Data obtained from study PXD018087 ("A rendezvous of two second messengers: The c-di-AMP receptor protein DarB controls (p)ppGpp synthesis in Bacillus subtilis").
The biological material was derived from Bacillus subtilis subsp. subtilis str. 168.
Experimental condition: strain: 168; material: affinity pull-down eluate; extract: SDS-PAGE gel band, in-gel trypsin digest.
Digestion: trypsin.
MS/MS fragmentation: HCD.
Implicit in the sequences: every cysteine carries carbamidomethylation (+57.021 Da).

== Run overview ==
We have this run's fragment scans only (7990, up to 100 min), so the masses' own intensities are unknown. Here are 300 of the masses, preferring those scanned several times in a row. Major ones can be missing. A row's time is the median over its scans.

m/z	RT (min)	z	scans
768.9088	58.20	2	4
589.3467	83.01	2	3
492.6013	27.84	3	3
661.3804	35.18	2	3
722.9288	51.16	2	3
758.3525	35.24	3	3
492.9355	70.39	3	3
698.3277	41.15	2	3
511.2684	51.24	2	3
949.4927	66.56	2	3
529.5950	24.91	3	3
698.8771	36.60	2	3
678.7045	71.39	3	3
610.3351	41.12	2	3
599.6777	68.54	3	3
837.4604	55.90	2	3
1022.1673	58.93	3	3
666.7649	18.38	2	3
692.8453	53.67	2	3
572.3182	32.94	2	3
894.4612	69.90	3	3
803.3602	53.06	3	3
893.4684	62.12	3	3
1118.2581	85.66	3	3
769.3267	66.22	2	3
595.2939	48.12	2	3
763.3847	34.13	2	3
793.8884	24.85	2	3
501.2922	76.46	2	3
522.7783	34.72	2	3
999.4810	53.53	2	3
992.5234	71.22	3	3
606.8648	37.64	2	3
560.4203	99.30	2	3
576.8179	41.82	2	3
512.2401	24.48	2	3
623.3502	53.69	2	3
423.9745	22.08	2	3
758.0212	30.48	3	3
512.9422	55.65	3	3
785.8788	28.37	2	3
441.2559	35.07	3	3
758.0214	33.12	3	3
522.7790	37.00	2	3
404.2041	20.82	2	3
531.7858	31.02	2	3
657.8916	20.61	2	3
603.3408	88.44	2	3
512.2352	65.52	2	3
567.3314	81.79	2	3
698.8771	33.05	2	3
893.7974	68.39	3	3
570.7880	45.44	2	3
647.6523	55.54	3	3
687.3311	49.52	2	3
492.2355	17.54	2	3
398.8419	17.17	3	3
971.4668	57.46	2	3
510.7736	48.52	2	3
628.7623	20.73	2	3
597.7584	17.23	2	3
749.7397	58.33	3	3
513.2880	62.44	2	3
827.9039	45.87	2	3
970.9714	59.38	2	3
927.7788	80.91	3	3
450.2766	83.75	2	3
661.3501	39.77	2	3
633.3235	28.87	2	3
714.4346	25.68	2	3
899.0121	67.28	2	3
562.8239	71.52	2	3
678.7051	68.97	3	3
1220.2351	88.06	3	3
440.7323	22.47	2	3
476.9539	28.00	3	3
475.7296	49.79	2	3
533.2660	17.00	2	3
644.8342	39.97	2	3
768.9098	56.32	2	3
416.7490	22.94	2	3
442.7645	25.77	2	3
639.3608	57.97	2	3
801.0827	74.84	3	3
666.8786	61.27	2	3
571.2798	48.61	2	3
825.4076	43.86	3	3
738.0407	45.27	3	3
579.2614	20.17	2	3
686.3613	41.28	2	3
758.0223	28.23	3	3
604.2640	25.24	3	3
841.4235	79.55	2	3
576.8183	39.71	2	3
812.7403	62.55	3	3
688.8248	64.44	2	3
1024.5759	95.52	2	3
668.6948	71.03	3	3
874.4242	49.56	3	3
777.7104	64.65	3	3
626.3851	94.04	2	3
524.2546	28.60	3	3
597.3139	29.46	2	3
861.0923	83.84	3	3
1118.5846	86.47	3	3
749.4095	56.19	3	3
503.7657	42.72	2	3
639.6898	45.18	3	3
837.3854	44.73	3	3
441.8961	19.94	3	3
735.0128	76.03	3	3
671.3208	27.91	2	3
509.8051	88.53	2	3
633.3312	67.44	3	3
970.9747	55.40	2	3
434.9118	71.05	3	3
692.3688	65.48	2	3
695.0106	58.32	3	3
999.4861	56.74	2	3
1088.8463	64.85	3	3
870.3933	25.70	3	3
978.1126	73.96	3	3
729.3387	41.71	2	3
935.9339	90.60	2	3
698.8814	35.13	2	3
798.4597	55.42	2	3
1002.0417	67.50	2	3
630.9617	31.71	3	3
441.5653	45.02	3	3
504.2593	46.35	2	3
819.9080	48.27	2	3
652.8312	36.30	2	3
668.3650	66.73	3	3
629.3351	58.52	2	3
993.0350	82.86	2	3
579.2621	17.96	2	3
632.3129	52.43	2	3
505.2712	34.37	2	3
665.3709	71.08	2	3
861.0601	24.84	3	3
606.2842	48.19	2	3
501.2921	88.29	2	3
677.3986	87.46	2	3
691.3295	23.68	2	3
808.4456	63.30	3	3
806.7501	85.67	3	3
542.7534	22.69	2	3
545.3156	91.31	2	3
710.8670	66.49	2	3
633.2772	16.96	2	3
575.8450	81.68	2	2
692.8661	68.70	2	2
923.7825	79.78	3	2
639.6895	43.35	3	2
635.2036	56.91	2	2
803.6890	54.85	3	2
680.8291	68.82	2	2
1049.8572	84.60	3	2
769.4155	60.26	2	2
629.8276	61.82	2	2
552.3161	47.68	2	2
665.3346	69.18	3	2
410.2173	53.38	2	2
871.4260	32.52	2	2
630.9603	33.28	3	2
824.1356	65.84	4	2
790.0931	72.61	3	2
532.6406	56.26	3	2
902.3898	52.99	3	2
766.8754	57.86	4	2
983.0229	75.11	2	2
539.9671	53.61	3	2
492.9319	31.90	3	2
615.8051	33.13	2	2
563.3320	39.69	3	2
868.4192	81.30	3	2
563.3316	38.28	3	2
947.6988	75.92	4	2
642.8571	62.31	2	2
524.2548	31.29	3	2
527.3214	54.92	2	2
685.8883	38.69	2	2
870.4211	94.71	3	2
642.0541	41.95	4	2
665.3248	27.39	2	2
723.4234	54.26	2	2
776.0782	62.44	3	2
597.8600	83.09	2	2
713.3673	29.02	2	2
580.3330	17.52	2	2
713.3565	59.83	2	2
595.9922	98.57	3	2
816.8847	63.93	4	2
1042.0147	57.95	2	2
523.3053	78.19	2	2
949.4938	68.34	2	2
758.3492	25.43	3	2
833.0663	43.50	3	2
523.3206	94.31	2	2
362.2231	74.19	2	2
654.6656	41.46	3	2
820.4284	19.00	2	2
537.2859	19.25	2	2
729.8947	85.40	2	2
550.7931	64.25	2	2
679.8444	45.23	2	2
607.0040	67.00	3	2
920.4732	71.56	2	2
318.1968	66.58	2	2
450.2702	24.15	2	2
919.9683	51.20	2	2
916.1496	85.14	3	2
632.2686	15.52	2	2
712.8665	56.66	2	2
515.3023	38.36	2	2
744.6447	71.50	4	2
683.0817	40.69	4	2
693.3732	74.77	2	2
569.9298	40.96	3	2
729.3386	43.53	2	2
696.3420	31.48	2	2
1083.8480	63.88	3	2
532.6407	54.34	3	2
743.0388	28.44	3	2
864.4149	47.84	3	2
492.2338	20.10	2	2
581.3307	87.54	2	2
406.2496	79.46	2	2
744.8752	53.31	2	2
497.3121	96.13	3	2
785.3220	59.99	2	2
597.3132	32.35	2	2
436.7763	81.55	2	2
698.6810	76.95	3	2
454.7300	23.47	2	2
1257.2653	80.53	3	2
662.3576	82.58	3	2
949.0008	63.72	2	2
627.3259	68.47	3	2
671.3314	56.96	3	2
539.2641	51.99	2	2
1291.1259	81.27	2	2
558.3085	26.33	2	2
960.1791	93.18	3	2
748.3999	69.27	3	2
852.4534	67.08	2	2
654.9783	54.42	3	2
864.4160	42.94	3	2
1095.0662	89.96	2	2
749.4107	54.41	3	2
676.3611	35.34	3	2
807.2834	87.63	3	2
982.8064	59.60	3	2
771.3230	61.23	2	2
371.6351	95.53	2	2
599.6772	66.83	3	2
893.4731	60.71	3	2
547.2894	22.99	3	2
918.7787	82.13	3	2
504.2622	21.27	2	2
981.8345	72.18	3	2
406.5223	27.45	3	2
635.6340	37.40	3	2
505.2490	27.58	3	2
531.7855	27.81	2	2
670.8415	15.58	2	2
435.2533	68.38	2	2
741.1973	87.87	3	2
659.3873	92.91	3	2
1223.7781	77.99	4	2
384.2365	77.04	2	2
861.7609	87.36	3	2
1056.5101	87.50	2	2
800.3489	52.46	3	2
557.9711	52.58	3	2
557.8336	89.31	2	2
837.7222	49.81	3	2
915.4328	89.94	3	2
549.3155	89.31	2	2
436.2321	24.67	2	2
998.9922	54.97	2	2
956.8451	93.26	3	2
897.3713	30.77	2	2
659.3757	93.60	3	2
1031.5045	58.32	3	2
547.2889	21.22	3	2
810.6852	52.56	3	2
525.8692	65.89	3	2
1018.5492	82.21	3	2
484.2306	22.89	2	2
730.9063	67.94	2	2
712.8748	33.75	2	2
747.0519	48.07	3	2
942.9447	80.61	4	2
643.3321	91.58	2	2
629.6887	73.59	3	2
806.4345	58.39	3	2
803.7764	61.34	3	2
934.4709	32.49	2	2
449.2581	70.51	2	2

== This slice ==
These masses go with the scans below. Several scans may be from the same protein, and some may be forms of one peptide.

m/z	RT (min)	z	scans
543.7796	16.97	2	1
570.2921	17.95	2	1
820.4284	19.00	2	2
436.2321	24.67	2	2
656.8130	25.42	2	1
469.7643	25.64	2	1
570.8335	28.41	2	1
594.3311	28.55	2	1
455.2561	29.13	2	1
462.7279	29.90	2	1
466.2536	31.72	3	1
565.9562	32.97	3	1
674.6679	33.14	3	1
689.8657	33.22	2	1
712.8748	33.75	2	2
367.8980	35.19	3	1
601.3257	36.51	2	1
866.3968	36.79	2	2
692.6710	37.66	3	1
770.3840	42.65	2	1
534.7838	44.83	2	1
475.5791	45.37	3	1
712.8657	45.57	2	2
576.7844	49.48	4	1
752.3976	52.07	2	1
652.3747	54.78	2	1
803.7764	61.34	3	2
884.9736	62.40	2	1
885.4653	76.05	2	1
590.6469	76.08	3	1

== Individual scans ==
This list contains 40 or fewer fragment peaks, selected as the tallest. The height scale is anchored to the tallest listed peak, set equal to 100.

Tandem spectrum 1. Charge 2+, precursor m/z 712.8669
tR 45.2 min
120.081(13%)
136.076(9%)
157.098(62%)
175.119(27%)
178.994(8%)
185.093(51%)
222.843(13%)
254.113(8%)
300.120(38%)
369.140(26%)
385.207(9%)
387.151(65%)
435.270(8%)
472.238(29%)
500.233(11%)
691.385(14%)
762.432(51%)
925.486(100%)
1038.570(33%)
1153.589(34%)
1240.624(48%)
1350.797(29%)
Assignment: SPSDIYAQQFLR (99%)
Marked peaks: [(925.49, "y7"), (387.15, "b4"), (157.10, "a2"), (185.09, "b2"), (762.43, "y6"), (1240.62, "y10"), (300.12, "int(PSD)"), (1153.59, "y9"), (1038.57, "y8"), (472.24, "a5"), (175.12, "y1"), (369.14, "b4-H2O"), (691.39, "y5"), (120.08, "imm. F"), (500.23, "b5"), (136.08, "imm. Y"), (435.27, "y3"), (254.11, "b3-H2O")]

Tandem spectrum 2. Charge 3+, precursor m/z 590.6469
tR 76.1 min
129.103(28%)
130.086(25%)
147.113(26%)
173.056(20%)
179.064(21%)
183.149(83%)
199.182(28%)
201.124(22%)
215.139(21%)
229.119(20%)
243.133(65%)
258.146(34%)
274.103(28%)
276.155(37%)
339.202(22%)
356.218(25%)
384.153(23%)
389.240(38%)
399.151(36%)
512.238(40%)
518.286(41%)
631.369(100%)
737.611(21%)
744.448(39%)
Assignment: N[+0.9840]GEPIQTGDLLLEIEK (95%)
Marked peaks: [(631.37, "y5"), (243.13, "int(LE)"), (518.29, "y4"), (512.24, "b5"), (744.45, "y6"), (389.24, "y3"), (276.16, "y2"), (399.15, "b4"), (258.15, "y2-H2O"), (274.10, "a3"), (129.10, "y1-H2O"), (147.11, "y1"), (356.22, "int(LLE)"), (130.09, "y1-NH3"), (339.20, "int(PIQ)"), (201.12, "int(DL-CO)"), (215.14, "int(LE-CO)"), (173.06, "b2"), (229.12, "int(DL)")]

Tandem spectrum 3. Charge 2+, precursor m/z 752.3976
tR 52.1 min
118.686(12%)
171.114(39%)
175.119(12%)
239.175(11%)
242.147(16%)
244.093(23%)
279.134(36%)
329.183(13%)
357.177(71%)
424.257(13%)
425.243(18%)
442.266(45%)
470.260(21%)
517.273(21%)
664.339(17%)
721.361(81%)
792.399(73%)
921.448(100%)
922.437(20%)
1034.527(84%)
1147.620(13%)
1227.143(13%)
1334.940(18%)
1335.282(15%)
Assignment: LGADIIEAGFPASSR (99%)
Marked peaks: [(921.45, "y9"), (1034.53, "y10"), (721.36, "y7"), (792.40, "y8"), (357.18, "b4"), (442.27, "a5"), (171.11, "b2"), (244.09, "int(GAD)"), (470.26, "b5"), (517.27, "y5"), (664.34, "y6"), (242.15, "b3"), (329.18, "a4"), (1147.62, "y11"), (175.12, "y1")]

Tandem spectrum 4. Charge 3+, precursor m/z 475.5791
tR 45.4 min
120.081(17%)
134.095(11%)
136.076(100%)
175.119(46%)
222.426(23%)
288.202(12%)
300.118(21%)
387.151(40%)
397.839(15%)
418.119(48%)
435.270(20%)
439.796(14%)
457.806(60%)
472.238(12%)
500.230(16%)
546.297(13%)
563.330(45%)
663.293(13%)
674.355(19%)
Same neutral mass as scan 1, in a different charge state and at about the same time. Shared peaks include scan 1's b4, b5, y1 and y3.
Assignment: SPSDIYAQQFLR (99%)
Marked peaks: [(136.08, "imm. Y"), (175.12, "y1"), (563.33, "y4"), (387.15, "b4"), (300.12, "int(PSD)"), (435.27, "y3"), (674.36, "y5-NH3"), (120.08, "imm. F"), (500.23, "b5"), (663.29, "b6"), (546.30, "y4-NH3"), (288.20, "y2"), (472.24, "a5")]

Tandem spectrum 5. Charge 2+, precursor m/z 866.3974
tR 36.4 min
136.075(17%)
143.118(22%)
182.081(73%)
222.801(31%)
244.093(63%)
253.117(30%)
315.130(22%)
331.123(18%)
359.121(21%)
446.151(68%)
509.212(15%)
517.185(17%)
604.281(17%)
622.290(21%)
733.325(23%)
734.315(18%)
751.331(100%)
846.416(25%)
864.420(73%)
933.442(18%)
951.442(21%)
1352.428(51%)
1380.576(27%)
Assignment: EQHNLEISDQDAVAY (99%)
Marked peaks: [(751.33, "b6"), (182.08, "y1"), (864.42, "b7"), (446.15, "int(SDQD)"), (244.09, "int(DQ)"), (253.12, "y2"), (1380.58, "b12"), (846.42, "b7-H2O"), (733.33, "b6-H2O"), (315.13, "int(QDA)"), (951.44, "b8"), (359.12, "int(DQD)"), (622.29, "b5"), (734.32, "b6-NH3"), (331.12, "int(SDQ)"), (933.44, "b8-H2O"), (136.08, "imm. Y"), (604.28, "b5-H2O"), (509.21, "b4")]

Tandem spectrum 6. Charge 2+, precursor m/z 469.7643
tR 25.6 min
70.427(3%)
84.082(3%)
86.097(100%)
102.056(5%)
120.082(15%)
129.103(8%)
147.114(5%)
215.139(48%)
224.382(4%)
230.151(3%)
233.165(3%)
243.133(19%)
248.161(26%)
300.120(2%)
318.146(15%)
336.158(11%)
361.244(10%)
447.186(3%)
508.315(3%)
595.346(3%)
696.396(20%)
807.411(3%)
Assignment: LETSFITK (99%)
Marked peaks: [(86.10, "imm. L/I"), (215.14, "a2"), (248.16, "y2"), (696.40, "y6"), (243.13, "b2"), (318.15, "int(TSF-H2O)"), (120.08, "imm. F"), (336.16, "int(TSF)"), (361.24, "y3"), (129.10, "y1-H2O"), (102.06, "imm. E"), (147.11, "y1"), (508.32, "y4"), (230.15, "y2-H2O"), (84.08, "imm. K-NH3"), (595.35, "y5")]

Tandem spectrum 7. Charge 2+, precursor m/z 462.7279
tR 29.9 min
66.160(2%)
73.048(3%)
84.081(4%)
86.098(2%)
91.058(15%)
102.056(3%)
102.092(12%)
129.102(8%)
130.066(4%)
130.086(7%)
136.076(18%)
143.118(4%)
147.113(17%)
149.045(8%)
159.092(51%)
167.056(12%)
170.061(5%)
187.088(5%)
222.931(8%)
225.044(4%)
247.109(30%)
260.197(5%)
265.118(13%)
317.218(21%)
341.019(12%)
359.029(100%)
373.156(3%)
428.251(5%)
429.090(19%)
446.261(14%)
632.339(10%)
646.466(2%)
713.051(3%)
Assignment: EYWEGLK (98%)
Marked peaks: [(159.09, "imm. W"), (317.22, "y3"), (136.08, "imm. Y"), (147.11, "y1"), (446.26, "y4"), (265.12, "a2"), (632.34, "y5"), (129.10, "y1-H2O"), (130.09, "y1-NH3"), (260.20, "y2"), (428.25, "y4-H2O"), (84.08, "imm. K-NH3"), (102.06, "a1"), (86.10, "imm. L/I")]

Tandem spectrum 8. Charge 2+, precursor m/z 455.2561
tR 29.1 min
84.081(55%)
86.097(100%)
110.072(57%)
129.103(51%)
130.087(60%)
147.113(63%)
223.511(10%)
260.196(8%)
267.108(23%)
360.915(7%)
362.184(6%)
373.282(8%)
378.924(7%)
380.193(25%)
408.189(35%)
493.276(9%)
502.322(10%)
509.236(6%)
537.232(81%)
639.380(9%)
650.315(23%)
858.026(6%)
Assignment: [+27.9949]-EIHELIK (85%)
Marked peaks: [(86.10, "imm. L/I"), (537.23, "b4"), (147.11, "y1"), (130.09, "y1-NH3"), (110.07, "imm. H"), (84.08, "imm. K-NH3"), (129.10, "y1-H2O"), (408.19, "b3"), (380.19, "a3"), (267.11, "int(HE)"), (650.32, "b5"), (502.32, "y4"), (493.28, "int(IHEL)"), (639.38, "y5"), (373.28, "y3"), (260.20, "y2"), (509.24, "a4")]

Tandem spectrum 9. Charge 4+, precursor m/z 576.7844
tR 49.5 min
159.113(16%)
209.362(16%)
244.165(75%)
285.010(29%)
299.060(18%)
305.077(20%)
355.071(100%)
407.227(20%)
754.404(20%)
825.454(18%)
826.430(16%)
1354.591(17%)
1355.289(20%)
Assignment: EQHNLEISDQDAVAYALYPK (60%)
Marked peaks: [(244.17, "y2"), (407.23, "y3"), (754.40, "y6"), (825.45, "y7")]

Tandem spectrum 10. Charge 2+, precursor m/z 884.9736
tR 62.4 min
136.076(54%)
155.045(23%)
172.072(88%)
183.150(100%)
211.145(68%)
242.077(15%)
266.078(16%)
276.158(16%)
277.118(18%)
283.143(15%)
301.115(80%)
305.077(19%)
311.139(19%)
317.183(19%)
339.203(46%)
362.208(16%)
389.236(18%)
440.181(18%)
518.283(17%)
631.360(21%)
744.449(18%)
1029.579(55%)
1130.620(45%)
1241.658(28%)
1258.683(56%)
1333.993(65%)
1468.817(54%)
Against scan 2, this peptide measures about 0.99 Da lighter. The peaks in common include scan 2's y2, y3, y4, y5 and y6. Moved by the same mass: scan 2's b2 to 172.07.
Assignment: NGEPIQTGDLLLEIEK (99%)
Marked peaks: [(183.15, "int(PI-CO)"), (172.07, "b2"), (301.12, "b3"), (211.15, "int(PI)"), (1258.68, "y11"), (1029.58, "y9"), (1468.82, "y13"), (339.20, "int(PIQ)"), (1130.62, "y10"), (1241.66, "y11-NH3"), (155.05, "b2-NH3"), (631.36, "y5"), (389.24, "y3"), (744.45, "y6"), (518.28, "y4"), (276.16, "y2")]

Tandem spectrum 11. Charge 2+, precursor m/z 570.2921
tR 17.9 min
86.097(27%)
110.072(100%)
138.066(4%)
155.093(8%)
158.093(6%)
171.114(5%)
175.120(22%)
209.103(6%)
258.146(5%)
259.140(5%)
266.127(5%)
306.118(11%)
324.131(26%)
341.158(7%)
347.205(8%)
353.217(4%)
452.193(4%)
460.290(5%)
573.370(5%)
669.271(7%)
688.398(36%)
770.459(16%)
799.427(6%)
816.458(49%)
Assignment: unknown

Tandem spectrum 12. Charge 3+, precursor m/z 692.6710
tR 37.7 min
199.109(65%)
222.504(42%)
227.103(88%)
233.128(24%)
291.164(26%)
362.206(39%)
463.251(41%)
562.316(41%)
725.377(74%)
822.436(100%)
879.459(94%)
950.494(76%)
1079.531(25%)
Assignment: VGTFYASSSPEAGPYVTAGSK (90%)
Marked peaks: [(822.44, "y8"), (879.46, "y9"), (227.10, "int(PE)"), (950.49, "y10"), (725.38, "y7"), (199.11, "int(PE-CO)"), (463.25, "y5"), (562.32, "y6"), (362.21, "y4"), (291.16, "y3"), (1079.53, "y11")]

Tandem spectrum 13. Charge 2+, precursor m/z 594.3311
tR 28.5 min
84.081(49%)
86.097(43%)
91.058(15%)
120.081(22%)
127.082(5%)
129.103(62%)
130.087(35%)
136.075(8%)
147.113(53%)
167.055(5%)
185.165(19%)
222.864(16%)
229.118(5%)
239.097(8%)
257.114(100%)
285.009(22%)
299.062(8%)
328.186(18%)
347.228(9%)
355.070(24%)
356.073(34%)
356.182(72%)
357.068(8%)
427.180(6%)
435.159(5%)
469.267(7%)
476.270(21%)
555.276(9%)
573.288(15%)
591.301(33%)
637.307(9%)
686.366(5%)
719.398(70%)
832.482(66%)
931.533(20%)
Assignment: [+27.9949]-EVVIKDESIK (85%)
Marked peaks: [(257.11, "b2"), (356.18, "b3"), (719.40, "y6"), (832.48, "y7"), (129.10, "y1-H2O"), (147.11, "y1"), (84.08, "imm. K-NH3"), (86.10, "imm. L/I"), (130.09, "y1-NH3"), (591.30, "y5"), (476.27, "y4"), (931.53, "y8"), (328.19, "a3"), (573.29, "y5-H2O"), (347.23, "y3"), (469.27, "b4"), (229.12, "a2")]

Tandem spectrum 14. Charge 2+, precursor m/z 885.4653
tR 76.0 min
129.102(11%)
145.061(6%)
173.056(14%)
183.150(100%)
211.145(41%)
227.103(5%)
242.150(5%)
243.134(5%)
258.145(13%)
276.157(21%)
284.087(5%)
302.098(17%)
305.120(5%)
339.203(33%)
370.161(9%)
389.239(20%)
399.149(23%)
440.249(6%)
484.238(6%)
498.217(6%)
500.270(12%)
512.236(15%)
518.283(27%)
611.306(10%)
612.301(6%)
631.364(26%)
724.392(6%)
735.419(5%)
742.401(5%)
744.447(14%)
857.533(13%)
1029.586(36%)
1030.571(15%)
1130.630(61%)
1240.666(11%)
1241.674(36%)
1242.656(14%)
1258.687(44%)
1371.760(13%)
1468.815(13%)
Same neutral mass as scan 2, at another charge and at about the same time. Shared peaks include that scan's b2, b4, b5, y2, y3, y4, y5 and y6.
Assignment: N[+0.9840]GEPIQTGDLLLEIEK (98%)
Marked peaks: [(183.15, "int(PI-CO)"), (1130.63, "y10"), (1258.69, "y11"), (211.15, "int(PI)"), (1241.67, "y11-NH3"), (1029.59, "y9"), (339.20, "int(PIQ)"), (518.28, "y4"), (631.36, "y5"), (399.15, "b4"), (276.16, "y2"), (389.24, "y3"), (302.10, "b3"), (512.24, "b5"), (173.06, "b2"), (744.45, "y6"), (258.15, "y2-H2O"), (1371.76, "y12"), (1468.82, "y13"), (857.53, "y7"), (500.27, "y4-H2O"), (1240.67, "y11-H2O"), (129.10, "y1-H2O"), (440.25, "int(PIQT)"), (145.06, "a2"), (612.30, "int(PIQTGD)"), (484.24, "a5"), (227.10, "int(EP)"), (243.13, "int(LE)"), (242.15, "int(IQ)"), (284.09, "b3-H2O")]

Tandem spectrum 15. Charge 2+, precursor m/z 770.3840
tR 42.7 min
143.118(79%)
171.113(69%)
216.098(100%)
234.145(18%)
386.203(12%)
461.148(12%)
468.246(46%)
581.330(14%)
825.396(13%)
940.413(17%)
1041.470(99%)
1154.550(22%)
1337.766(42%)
Assignment: GISQITDEDISFSK (99%)
Marked peaks: [(216.10, "int(SQ)"), (1041.47, "y9"), (143.12, "a2"), (171.11, "b2"), (468.25, "y4"), (1154.55, "y10"), (234.15, "y2"), (940.41, "y8"), (581.33, "y5"), (825.40, "y7"), (386.20, "b4"), (461.15, "int(TDED)")]

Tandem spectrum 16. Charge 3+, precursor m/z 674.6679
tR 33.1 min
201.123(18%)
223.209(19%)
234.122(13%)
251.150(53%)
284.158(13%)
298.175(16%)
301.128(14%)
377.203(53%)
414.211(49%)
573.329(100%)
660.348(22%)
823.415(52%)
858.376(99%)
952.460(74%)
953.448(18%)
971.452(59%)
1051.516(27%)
Assignment: IHYSQNDLVEYSPVTEK (99%)
Marked peaks: [(573.33, "y5"), (858.38, "b7"), (952.46, "y8"), (971.45, "b8"), (377.20, "y3"), (251.15, "b2"), (823.42, "y7"), (414.21, "b3"), (1051.52, "y9"), (660.35, "y6"), (201.12, "int(VT)"), (953.45, "b8-H2O"), (298.18, "int(PVT)"), (301.13, "int(HY)"), (284.16, "int(SPV)")]

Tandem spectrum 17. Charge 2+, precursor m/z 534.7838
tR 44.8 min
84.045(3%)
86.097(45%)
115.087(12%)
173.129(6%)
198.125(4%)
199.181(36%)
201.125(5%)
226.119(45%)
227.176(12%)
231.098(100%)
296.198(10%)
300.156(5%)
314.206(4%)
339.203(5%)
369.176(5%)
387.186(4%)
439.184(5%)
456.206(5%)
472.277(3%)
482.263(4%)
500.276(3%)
Assignment: LISIGEPQPD (70%)
Marked peaks: [(231.10, "y2"), (86.10, "imm. L/I"), (226.12, "int(PQ)"), (199.18, "a2"), (227.18, "b2"), (296.20, "b3-H2O"), (173.13, "int(IS-CO)"), (201.13, "int(IS)"), (456.21, "y4"), (300.16, "int(IGE)"), (439.18, "y4-NH3"), (198.13, "int(PQ-CO)"), (387.19, "int(SIGE)"), (314.21, "b3"), (84.05, "imm. E-H2O")]

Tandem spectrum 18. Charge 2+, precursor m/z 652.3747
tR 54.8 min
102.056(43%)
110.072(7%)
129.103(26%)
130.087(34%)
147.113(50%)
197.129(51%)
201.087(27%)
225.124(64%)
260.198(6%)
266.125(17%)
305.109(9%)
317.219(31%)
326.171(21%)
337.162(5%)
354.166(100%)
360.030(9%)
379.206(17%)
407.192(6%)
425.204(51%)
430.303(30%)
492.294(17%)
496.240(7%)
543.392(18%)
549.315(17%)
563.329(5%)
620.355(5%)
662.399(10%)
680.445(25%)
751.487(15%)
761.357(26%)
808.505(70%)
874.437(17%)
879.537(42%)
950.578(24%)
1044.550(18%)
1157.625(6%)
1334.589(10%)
Assignment: KANPNVSYLGLK (90%)
Marked peaks: [(147.11, "y1"), (130.09, "y1-NH3"), (317.22, "y3"), (430.30, "y4"), (129.10, "y1-H2O"), (1044.55, "b10"), (874.44, "b8"), (662.40, "y6-H2O"), (260.20, "y2"), (1157.63, "b11")]

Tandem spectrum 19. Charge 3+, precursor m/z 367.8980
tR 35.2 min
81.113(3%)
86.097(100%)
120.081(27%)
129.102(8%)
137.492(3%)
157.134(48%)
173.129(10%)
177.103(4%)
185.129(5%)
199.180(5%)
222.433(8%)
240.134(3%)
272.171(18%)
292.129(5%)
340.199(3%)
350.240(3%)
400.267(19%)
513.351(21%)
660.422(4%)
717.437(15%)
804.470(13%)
Assignment: ALLSGFLKPR (99%)
Marked peaks: [(86.10, "imm. L/I"), (157.13, "a2"), (120.08, "imm. F"), (513.35, "y4"), (400.27, "y3"), (272.17, "y2"), (717.44, "y6"), (804.47, "y7"), (185.13, "b2"), (292.13, "int(SGF)"), (660.42, "y5")]

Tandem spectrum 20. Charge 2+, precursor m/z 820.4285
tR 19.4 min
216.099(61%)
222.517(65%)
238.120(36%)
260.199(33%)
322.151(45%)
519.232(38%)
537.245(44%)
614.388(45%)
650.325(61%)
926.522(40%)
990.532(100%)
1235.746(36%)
Assignment: TNPSHIAASM[+15.9949]PGTVIK (90%)
Marked peaks: [(990.53, "y10"), (650.33, "b6"), (216.10, "b2"), (322.15, "int(PSH)"), (614.39, "y6"), (537.25, "b5"), (519.23, "b5-H2O"), (260.20, "y2")]

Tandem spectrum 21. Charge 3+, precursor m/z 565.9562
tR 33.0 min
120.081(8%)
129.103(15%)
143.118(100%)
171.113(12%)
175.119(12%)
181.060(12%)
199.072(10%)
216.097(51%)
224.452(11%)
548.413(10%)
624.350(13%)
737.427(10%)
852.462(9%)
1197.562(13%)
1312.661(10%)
Against scan 15, this peptide measures about 156.09 Da heavier. The peaks in common include scan 15's b2. Moved by the same mass: that scan's y4 to 624.35 (y5 here), y5 to 737.43 (y6 here), y9 to 1197.56 (y10 here).
Assignment: GISQITDEDISFSKR (90%)
Marked peaks: [(143.12, "a2"), (216.10, "int(SQ)"), (1197.56, "y10"), (624.35, "y5"), (171.11, "b2"), (175.12, "y1"), (737.43, "y6"), (852.46, "y7"), (120.08, "imm. F")]

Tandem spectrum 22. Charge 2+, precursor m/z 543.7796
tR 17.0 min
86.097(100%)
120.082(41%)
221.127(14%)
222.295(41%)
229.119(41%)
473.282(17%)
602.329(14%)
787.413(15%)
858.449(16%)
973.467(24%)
Assignment: IDAGQEQLGR (99%)
Marked peaks: [(86.10, "imm. L/I"), (229.12, "b2"), (973.47, "y9"), (473.28, "y4"), (858.45, "y8"), (787.41, "y7"), (602.33, "y5")]

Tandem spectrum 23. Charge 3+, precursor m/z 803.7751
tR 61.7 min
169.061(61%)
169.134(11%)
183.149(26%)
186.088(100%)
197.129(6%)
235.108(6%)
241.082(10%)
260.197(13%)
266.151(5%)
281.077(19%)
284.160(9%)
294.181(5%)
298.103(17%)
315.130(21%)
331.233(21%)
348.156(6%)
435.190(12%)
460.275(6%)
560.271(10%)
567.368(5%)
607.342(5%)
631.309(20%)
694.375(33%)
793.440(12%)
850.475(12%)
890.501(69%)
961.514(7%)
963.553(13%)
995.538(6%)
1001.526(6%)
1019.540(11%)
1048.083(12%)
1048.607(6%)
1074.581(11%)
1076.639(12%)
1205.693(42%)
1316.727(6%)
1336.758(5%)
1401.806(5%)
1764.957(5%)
Assignment: GQEPITVRPGELLEPVSFEAIK (90%)
Marked peaks: [(186.09, "b2"), (890.50, "y8"), (169.06, "b2-NH3"), (694.38, "y6"), (331.23, "y3"), (315.13, "b3"), (631.31, "int(PVSFEA)"), (298.10, "b3-NH3"), (260.20, "y2"), (793.44, "y7"), (1048.08, "y19 2+"), (435.19, "int(SFEA)"), (1019.54, "y9"), (169.13, "int(PV-CO)"), (560.27, "int(PVSFE)"), (284.16, "int(PVS)"), (961.51, "b9-NH3"), (460.28, "y4"), (1001.53, "y9-H2O"), (235.11, "int(SF)"), (348.16, "int(FEA)"), (197.13, "int(PV)"), (266.15, "int(PVS-H2O)"), (607.34, "y5")]

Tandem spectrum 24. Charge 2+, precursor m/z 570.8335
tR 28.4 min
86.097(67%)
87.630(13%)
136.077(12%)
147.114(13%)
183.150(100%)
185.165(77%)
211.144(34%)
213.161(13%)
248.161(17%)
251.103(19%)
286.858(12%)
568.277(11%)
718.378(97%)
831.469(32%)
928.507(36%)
Assignment: VIPLGGENITK (90%)
Marked peaks: [(183.15, "int(IP-CO)"), (718.38, "y7"), (185.17, "a2"), (86.10, "imm. L/I"), (928.51, "y9"), (211.14, "int(IP)"), (831.47, "y8"), (248.16, "y2"), (147.11, "y1"), (213.16, "b2"), (568.28, "int(PLGGEN)")]

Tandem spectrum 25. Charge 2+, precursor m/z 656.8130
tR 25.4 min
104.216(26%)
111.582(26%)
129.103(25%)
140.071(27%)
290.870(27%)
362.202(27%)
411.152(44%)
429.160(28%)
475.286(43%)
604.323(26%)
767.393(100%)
Assignment: ETDTVYEIGTGK (90%)
Marked peaks: [(767.39, "y7"), (475.29, "y5"), (429.16, "b4-H2O"), (362.20, "y4"), (604.32, "y6"), (129.10, "y1-H2O")]

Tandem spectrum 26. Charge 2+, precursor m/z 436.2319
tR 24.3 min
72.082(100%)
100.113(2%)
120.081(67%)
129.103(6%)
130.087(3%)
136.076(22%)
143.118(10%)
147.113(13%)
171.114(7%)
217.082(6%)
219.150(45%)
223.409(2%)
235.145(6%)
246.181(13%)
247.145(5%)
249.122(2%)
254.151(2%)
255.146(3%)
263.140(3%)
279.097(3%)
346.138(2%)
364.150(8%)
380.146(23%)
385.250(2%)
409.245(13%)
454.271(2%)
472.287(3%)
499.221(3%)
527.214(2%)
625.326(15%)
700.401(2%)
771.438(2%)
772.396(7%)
Assignment: VFTDYVK (98%)
Marked peaks: [(72.08, "imm. V"), (120.08, "imm. F"), (219.15, "a2"), (380.15, "int(TDY)"), (136.08, "imm. Y"), (625.33, "y5"), (409.25, "y3"), (246.18, "y2"), (147.11, "y1"), (364.15, "int(FTD)"), (772.40, "y6"), (235.15, "int(YV-CO)"), (217.08, "int(TD)"), (129.10, "y1-H2O"), (247.15, "b2"), (279.10, "int(DY)"), (130.09, "y1-NH3"), (263.14, "int(YV)"), (527.21, "int(FTDY)"), (249.12, "int(FT)")]

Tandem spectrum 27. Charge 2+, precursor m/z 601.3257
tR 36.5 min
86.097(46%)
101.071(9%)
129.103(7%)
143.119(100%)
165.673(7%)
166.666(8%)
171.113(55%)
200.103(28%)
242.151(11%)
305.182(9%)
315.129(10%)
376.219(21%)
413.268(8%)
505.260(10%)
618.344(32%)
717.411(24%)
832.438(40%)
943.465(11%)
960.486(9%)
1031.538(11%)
Assignment: GIAQDVLEASAK (99%)
Marked peaks: [(143.12, "a2"), (171.11, "b2"), (86.10, "imm. L/I"), (832.44, "y8"), (618.34, "y6"), (200.10, "int(AQ)"), (717.41, "y7"), (376.22, "y4"), (242.15, "b3"), (943.47, "y9-NH3"), (1031.54, "y10"), (505.26, "y5"), (315.13, "int(AQD)"), (305.18, "y3"), (101.07, "imm. Q"), (960.49, "y9"), (129.10, "y1-H2O")]

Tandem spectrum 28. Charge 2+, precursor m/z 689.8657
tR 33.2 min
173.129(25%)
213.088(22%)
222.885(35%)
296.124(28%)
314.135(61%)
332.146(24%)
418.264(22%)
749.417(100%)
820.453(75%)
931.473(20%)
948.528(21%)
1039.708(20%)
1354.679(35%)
Assignment: ETTVQAPFSGTIK (90%)
Marked peaks: [(749.42, "y7"), (820.45, "y8"), (314.14, "b3-H2O"), (332.15, "b3"), (213.09, "b2-H2O"), (418.26, "y4"), (931.47, "y9-NH3")]

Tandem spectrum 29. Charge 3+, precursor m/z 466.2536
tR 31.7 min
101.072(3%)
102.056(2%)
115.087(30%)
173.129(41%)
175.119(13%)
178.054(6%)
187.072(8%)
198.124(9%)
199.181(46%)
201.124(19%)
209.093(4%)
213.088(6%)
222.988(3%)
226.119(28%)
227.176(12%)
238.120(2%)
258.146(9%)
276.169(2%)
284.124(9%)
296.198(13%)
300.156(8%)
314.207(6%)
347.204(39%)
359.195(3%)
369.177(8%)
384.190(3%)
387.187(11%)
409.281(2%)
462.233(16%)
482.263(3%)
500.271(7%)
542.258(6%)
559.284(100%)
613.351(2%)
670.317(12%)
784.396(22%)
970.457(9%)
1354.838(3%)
Assignment: LISIGEPQPDATR (99%)
Marked peaks: [(559.28, "y5"), (199.18, "a2"), (173.13, "int(IS-CO)"), (347.20, "y3"), (226.12, "int(PQ)"), (784.40, "y7"), (201.12, "int(IS)"), (462.23, "y4"), (175.12, "y1"), (296.20, "b3-H2O"), (670.32, "y6-NH3"), (227.18, "b2"), (387.19, "int(SIGE)"), (970.46, "y9"), (198.12, "int(PQ-CO)"), (258.15, "int(SIG)"), (284.12, "int(GEP)"), (187.07, "int(GE)"), (300.16, "int(IGE)"), (314.21, "b3"), (213.09, "int(PD)"), (542.26, "y5-NH3"), (101.07, "imm. Q"), (384.19, "y7-NH3 2+"), (613.35, "b6"), (102.06, "imm. E"), (276.17, "y2"), (409.28, "b4-H2O")]

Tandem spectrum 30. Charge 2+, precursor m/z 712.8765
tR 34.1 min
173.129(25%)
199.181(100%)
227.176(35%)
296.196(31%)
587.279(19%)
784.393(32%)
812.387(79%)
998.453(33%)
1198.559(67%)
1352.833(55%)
Assignment: LISIGEPQPDAT[+27.9949]R (35%)
Marked peaks: [(199.18, "a2"), (812.39, "y7"), (1198.56, "y11"), (227.18, "b2"), (998.45, "y9"), (296.20, "b3-H2O"), (587.28, "y5")]

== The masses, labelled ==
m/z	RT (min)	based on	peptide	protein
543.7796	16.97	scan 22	IDAGQEQLGR	Beta-lactamase (A0A1U7PGS7)
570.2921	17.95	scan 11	not assigned	-
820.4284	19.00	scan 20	TNPSHIAASM[+15.9949]PGTVIK	pyc
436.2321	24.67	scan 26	VFTDYVK	pyc
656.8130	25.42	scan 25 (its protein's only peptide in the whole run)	ETDTVYEIGTGK	erm(B) (rests on one peptide)
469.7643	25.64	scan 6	LETSFITK	serA
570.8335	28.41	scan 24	VIPLGGENITK	ftsA
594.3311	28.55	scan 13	[+27.9949]-EVVIKDESIK	pyc
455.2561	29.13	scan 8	[+27.9949]-EIHELIK	accB
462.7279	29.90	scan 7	EYWEGLK	prsA
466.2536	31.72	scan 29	LISIGEPQPDATR	pyc
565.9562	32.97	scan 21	GISQITDEDISFSKR	hom
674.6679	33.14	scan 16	IHYSQNDLVEYSPVTEK	Beta-lactamase (A0A1U7PGS7)
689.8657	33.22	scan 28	ETTVQAPFSGTIK	pyc
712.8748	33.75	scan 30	LISIGEPQPDAT[+27.9949]R (only a guess)	pyc, if the peptide is right
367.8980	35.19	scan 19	ALLSGFLKPR	serA
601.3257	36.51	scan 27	GIAQDVLEASAK	leuA
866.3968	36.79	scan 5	EQHNLEISDQDAVAY	pyc
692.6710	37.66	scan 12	VGTFYASSSPEAGPYVTAGSK	accB
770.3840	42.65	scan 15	GISQITDEDISFSK	hom
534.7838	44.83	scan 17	LISIGEPQPD (uncertain)	pyc, if the peptide is right
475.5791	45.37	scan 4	SPSDIYAQQFLR	hom
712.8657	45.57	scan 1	SPSDIYAQQFLR	hom
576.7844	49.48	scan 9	EQHNLEISDQDAVAYALYPK (uncertain)	pyc, if the peptide is right
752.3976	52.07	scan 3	LGADIIEAGFPASSR	leuA
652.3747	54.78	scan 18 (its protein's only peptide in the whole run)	KANPNVSYLGLK	thiC (rests on one peptide)
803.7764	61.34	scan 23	GQEPITVRPGELLEPVSFEAIK	pyc
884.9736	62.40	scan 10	NGEPIQTGDLLLEIEK	pyc
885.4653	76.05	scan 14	N[+0.9840]GEPIQTGDLLLEIEK	pyc
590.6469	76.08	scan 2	N[+0.9840]GEPIQTGDLLLEIEK	pyc

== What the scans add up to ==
- Scans 1, 4, 15 and 21: 3 peptides of Homoserine dehydrogenase (hom, P19582). These scans cover residues 227-241 and 341-352 of its 433 residues.
- Scans 2, 5, 10, 13, 14, 20, 23, 26, 28 and 29: 8 peptides of Pyruvate carboxylase (pyc, Q9KWU4). These scans cover residues 938-959, 964-978, 984-990, 1030-1042, 1054-1063, 1075-1090, 1114-1126 and 1132-1147 of its 1148 residues. Scans 9, 17 and 30 may belong here too.
- Scans 3 and 27: 2 peptides of 2-isopropylmalate synthase (leuA, P94565). These scans cover residues 37-51 and 480-491 of its 518 residues.
- Scans 6 and 19: 2 peptides of D-3-phosphoglycerate dehydrogenase (serA, P35136). These scans cover residues 358-375 of its 525 residues.
- Scans 8 and 12: 2 peptides of Biotin carboxyl carrier protein of acetyl-CoA carboxylase (accB, P49786). These scans cover residues 6-12 and 89-109 of its 159 residues.
- Scans 16 and 22: 2 peptides of Beta-lactamase (A0A1U7PGS7). These scans cover residues 82-91 and 93-109 of its 286 residues.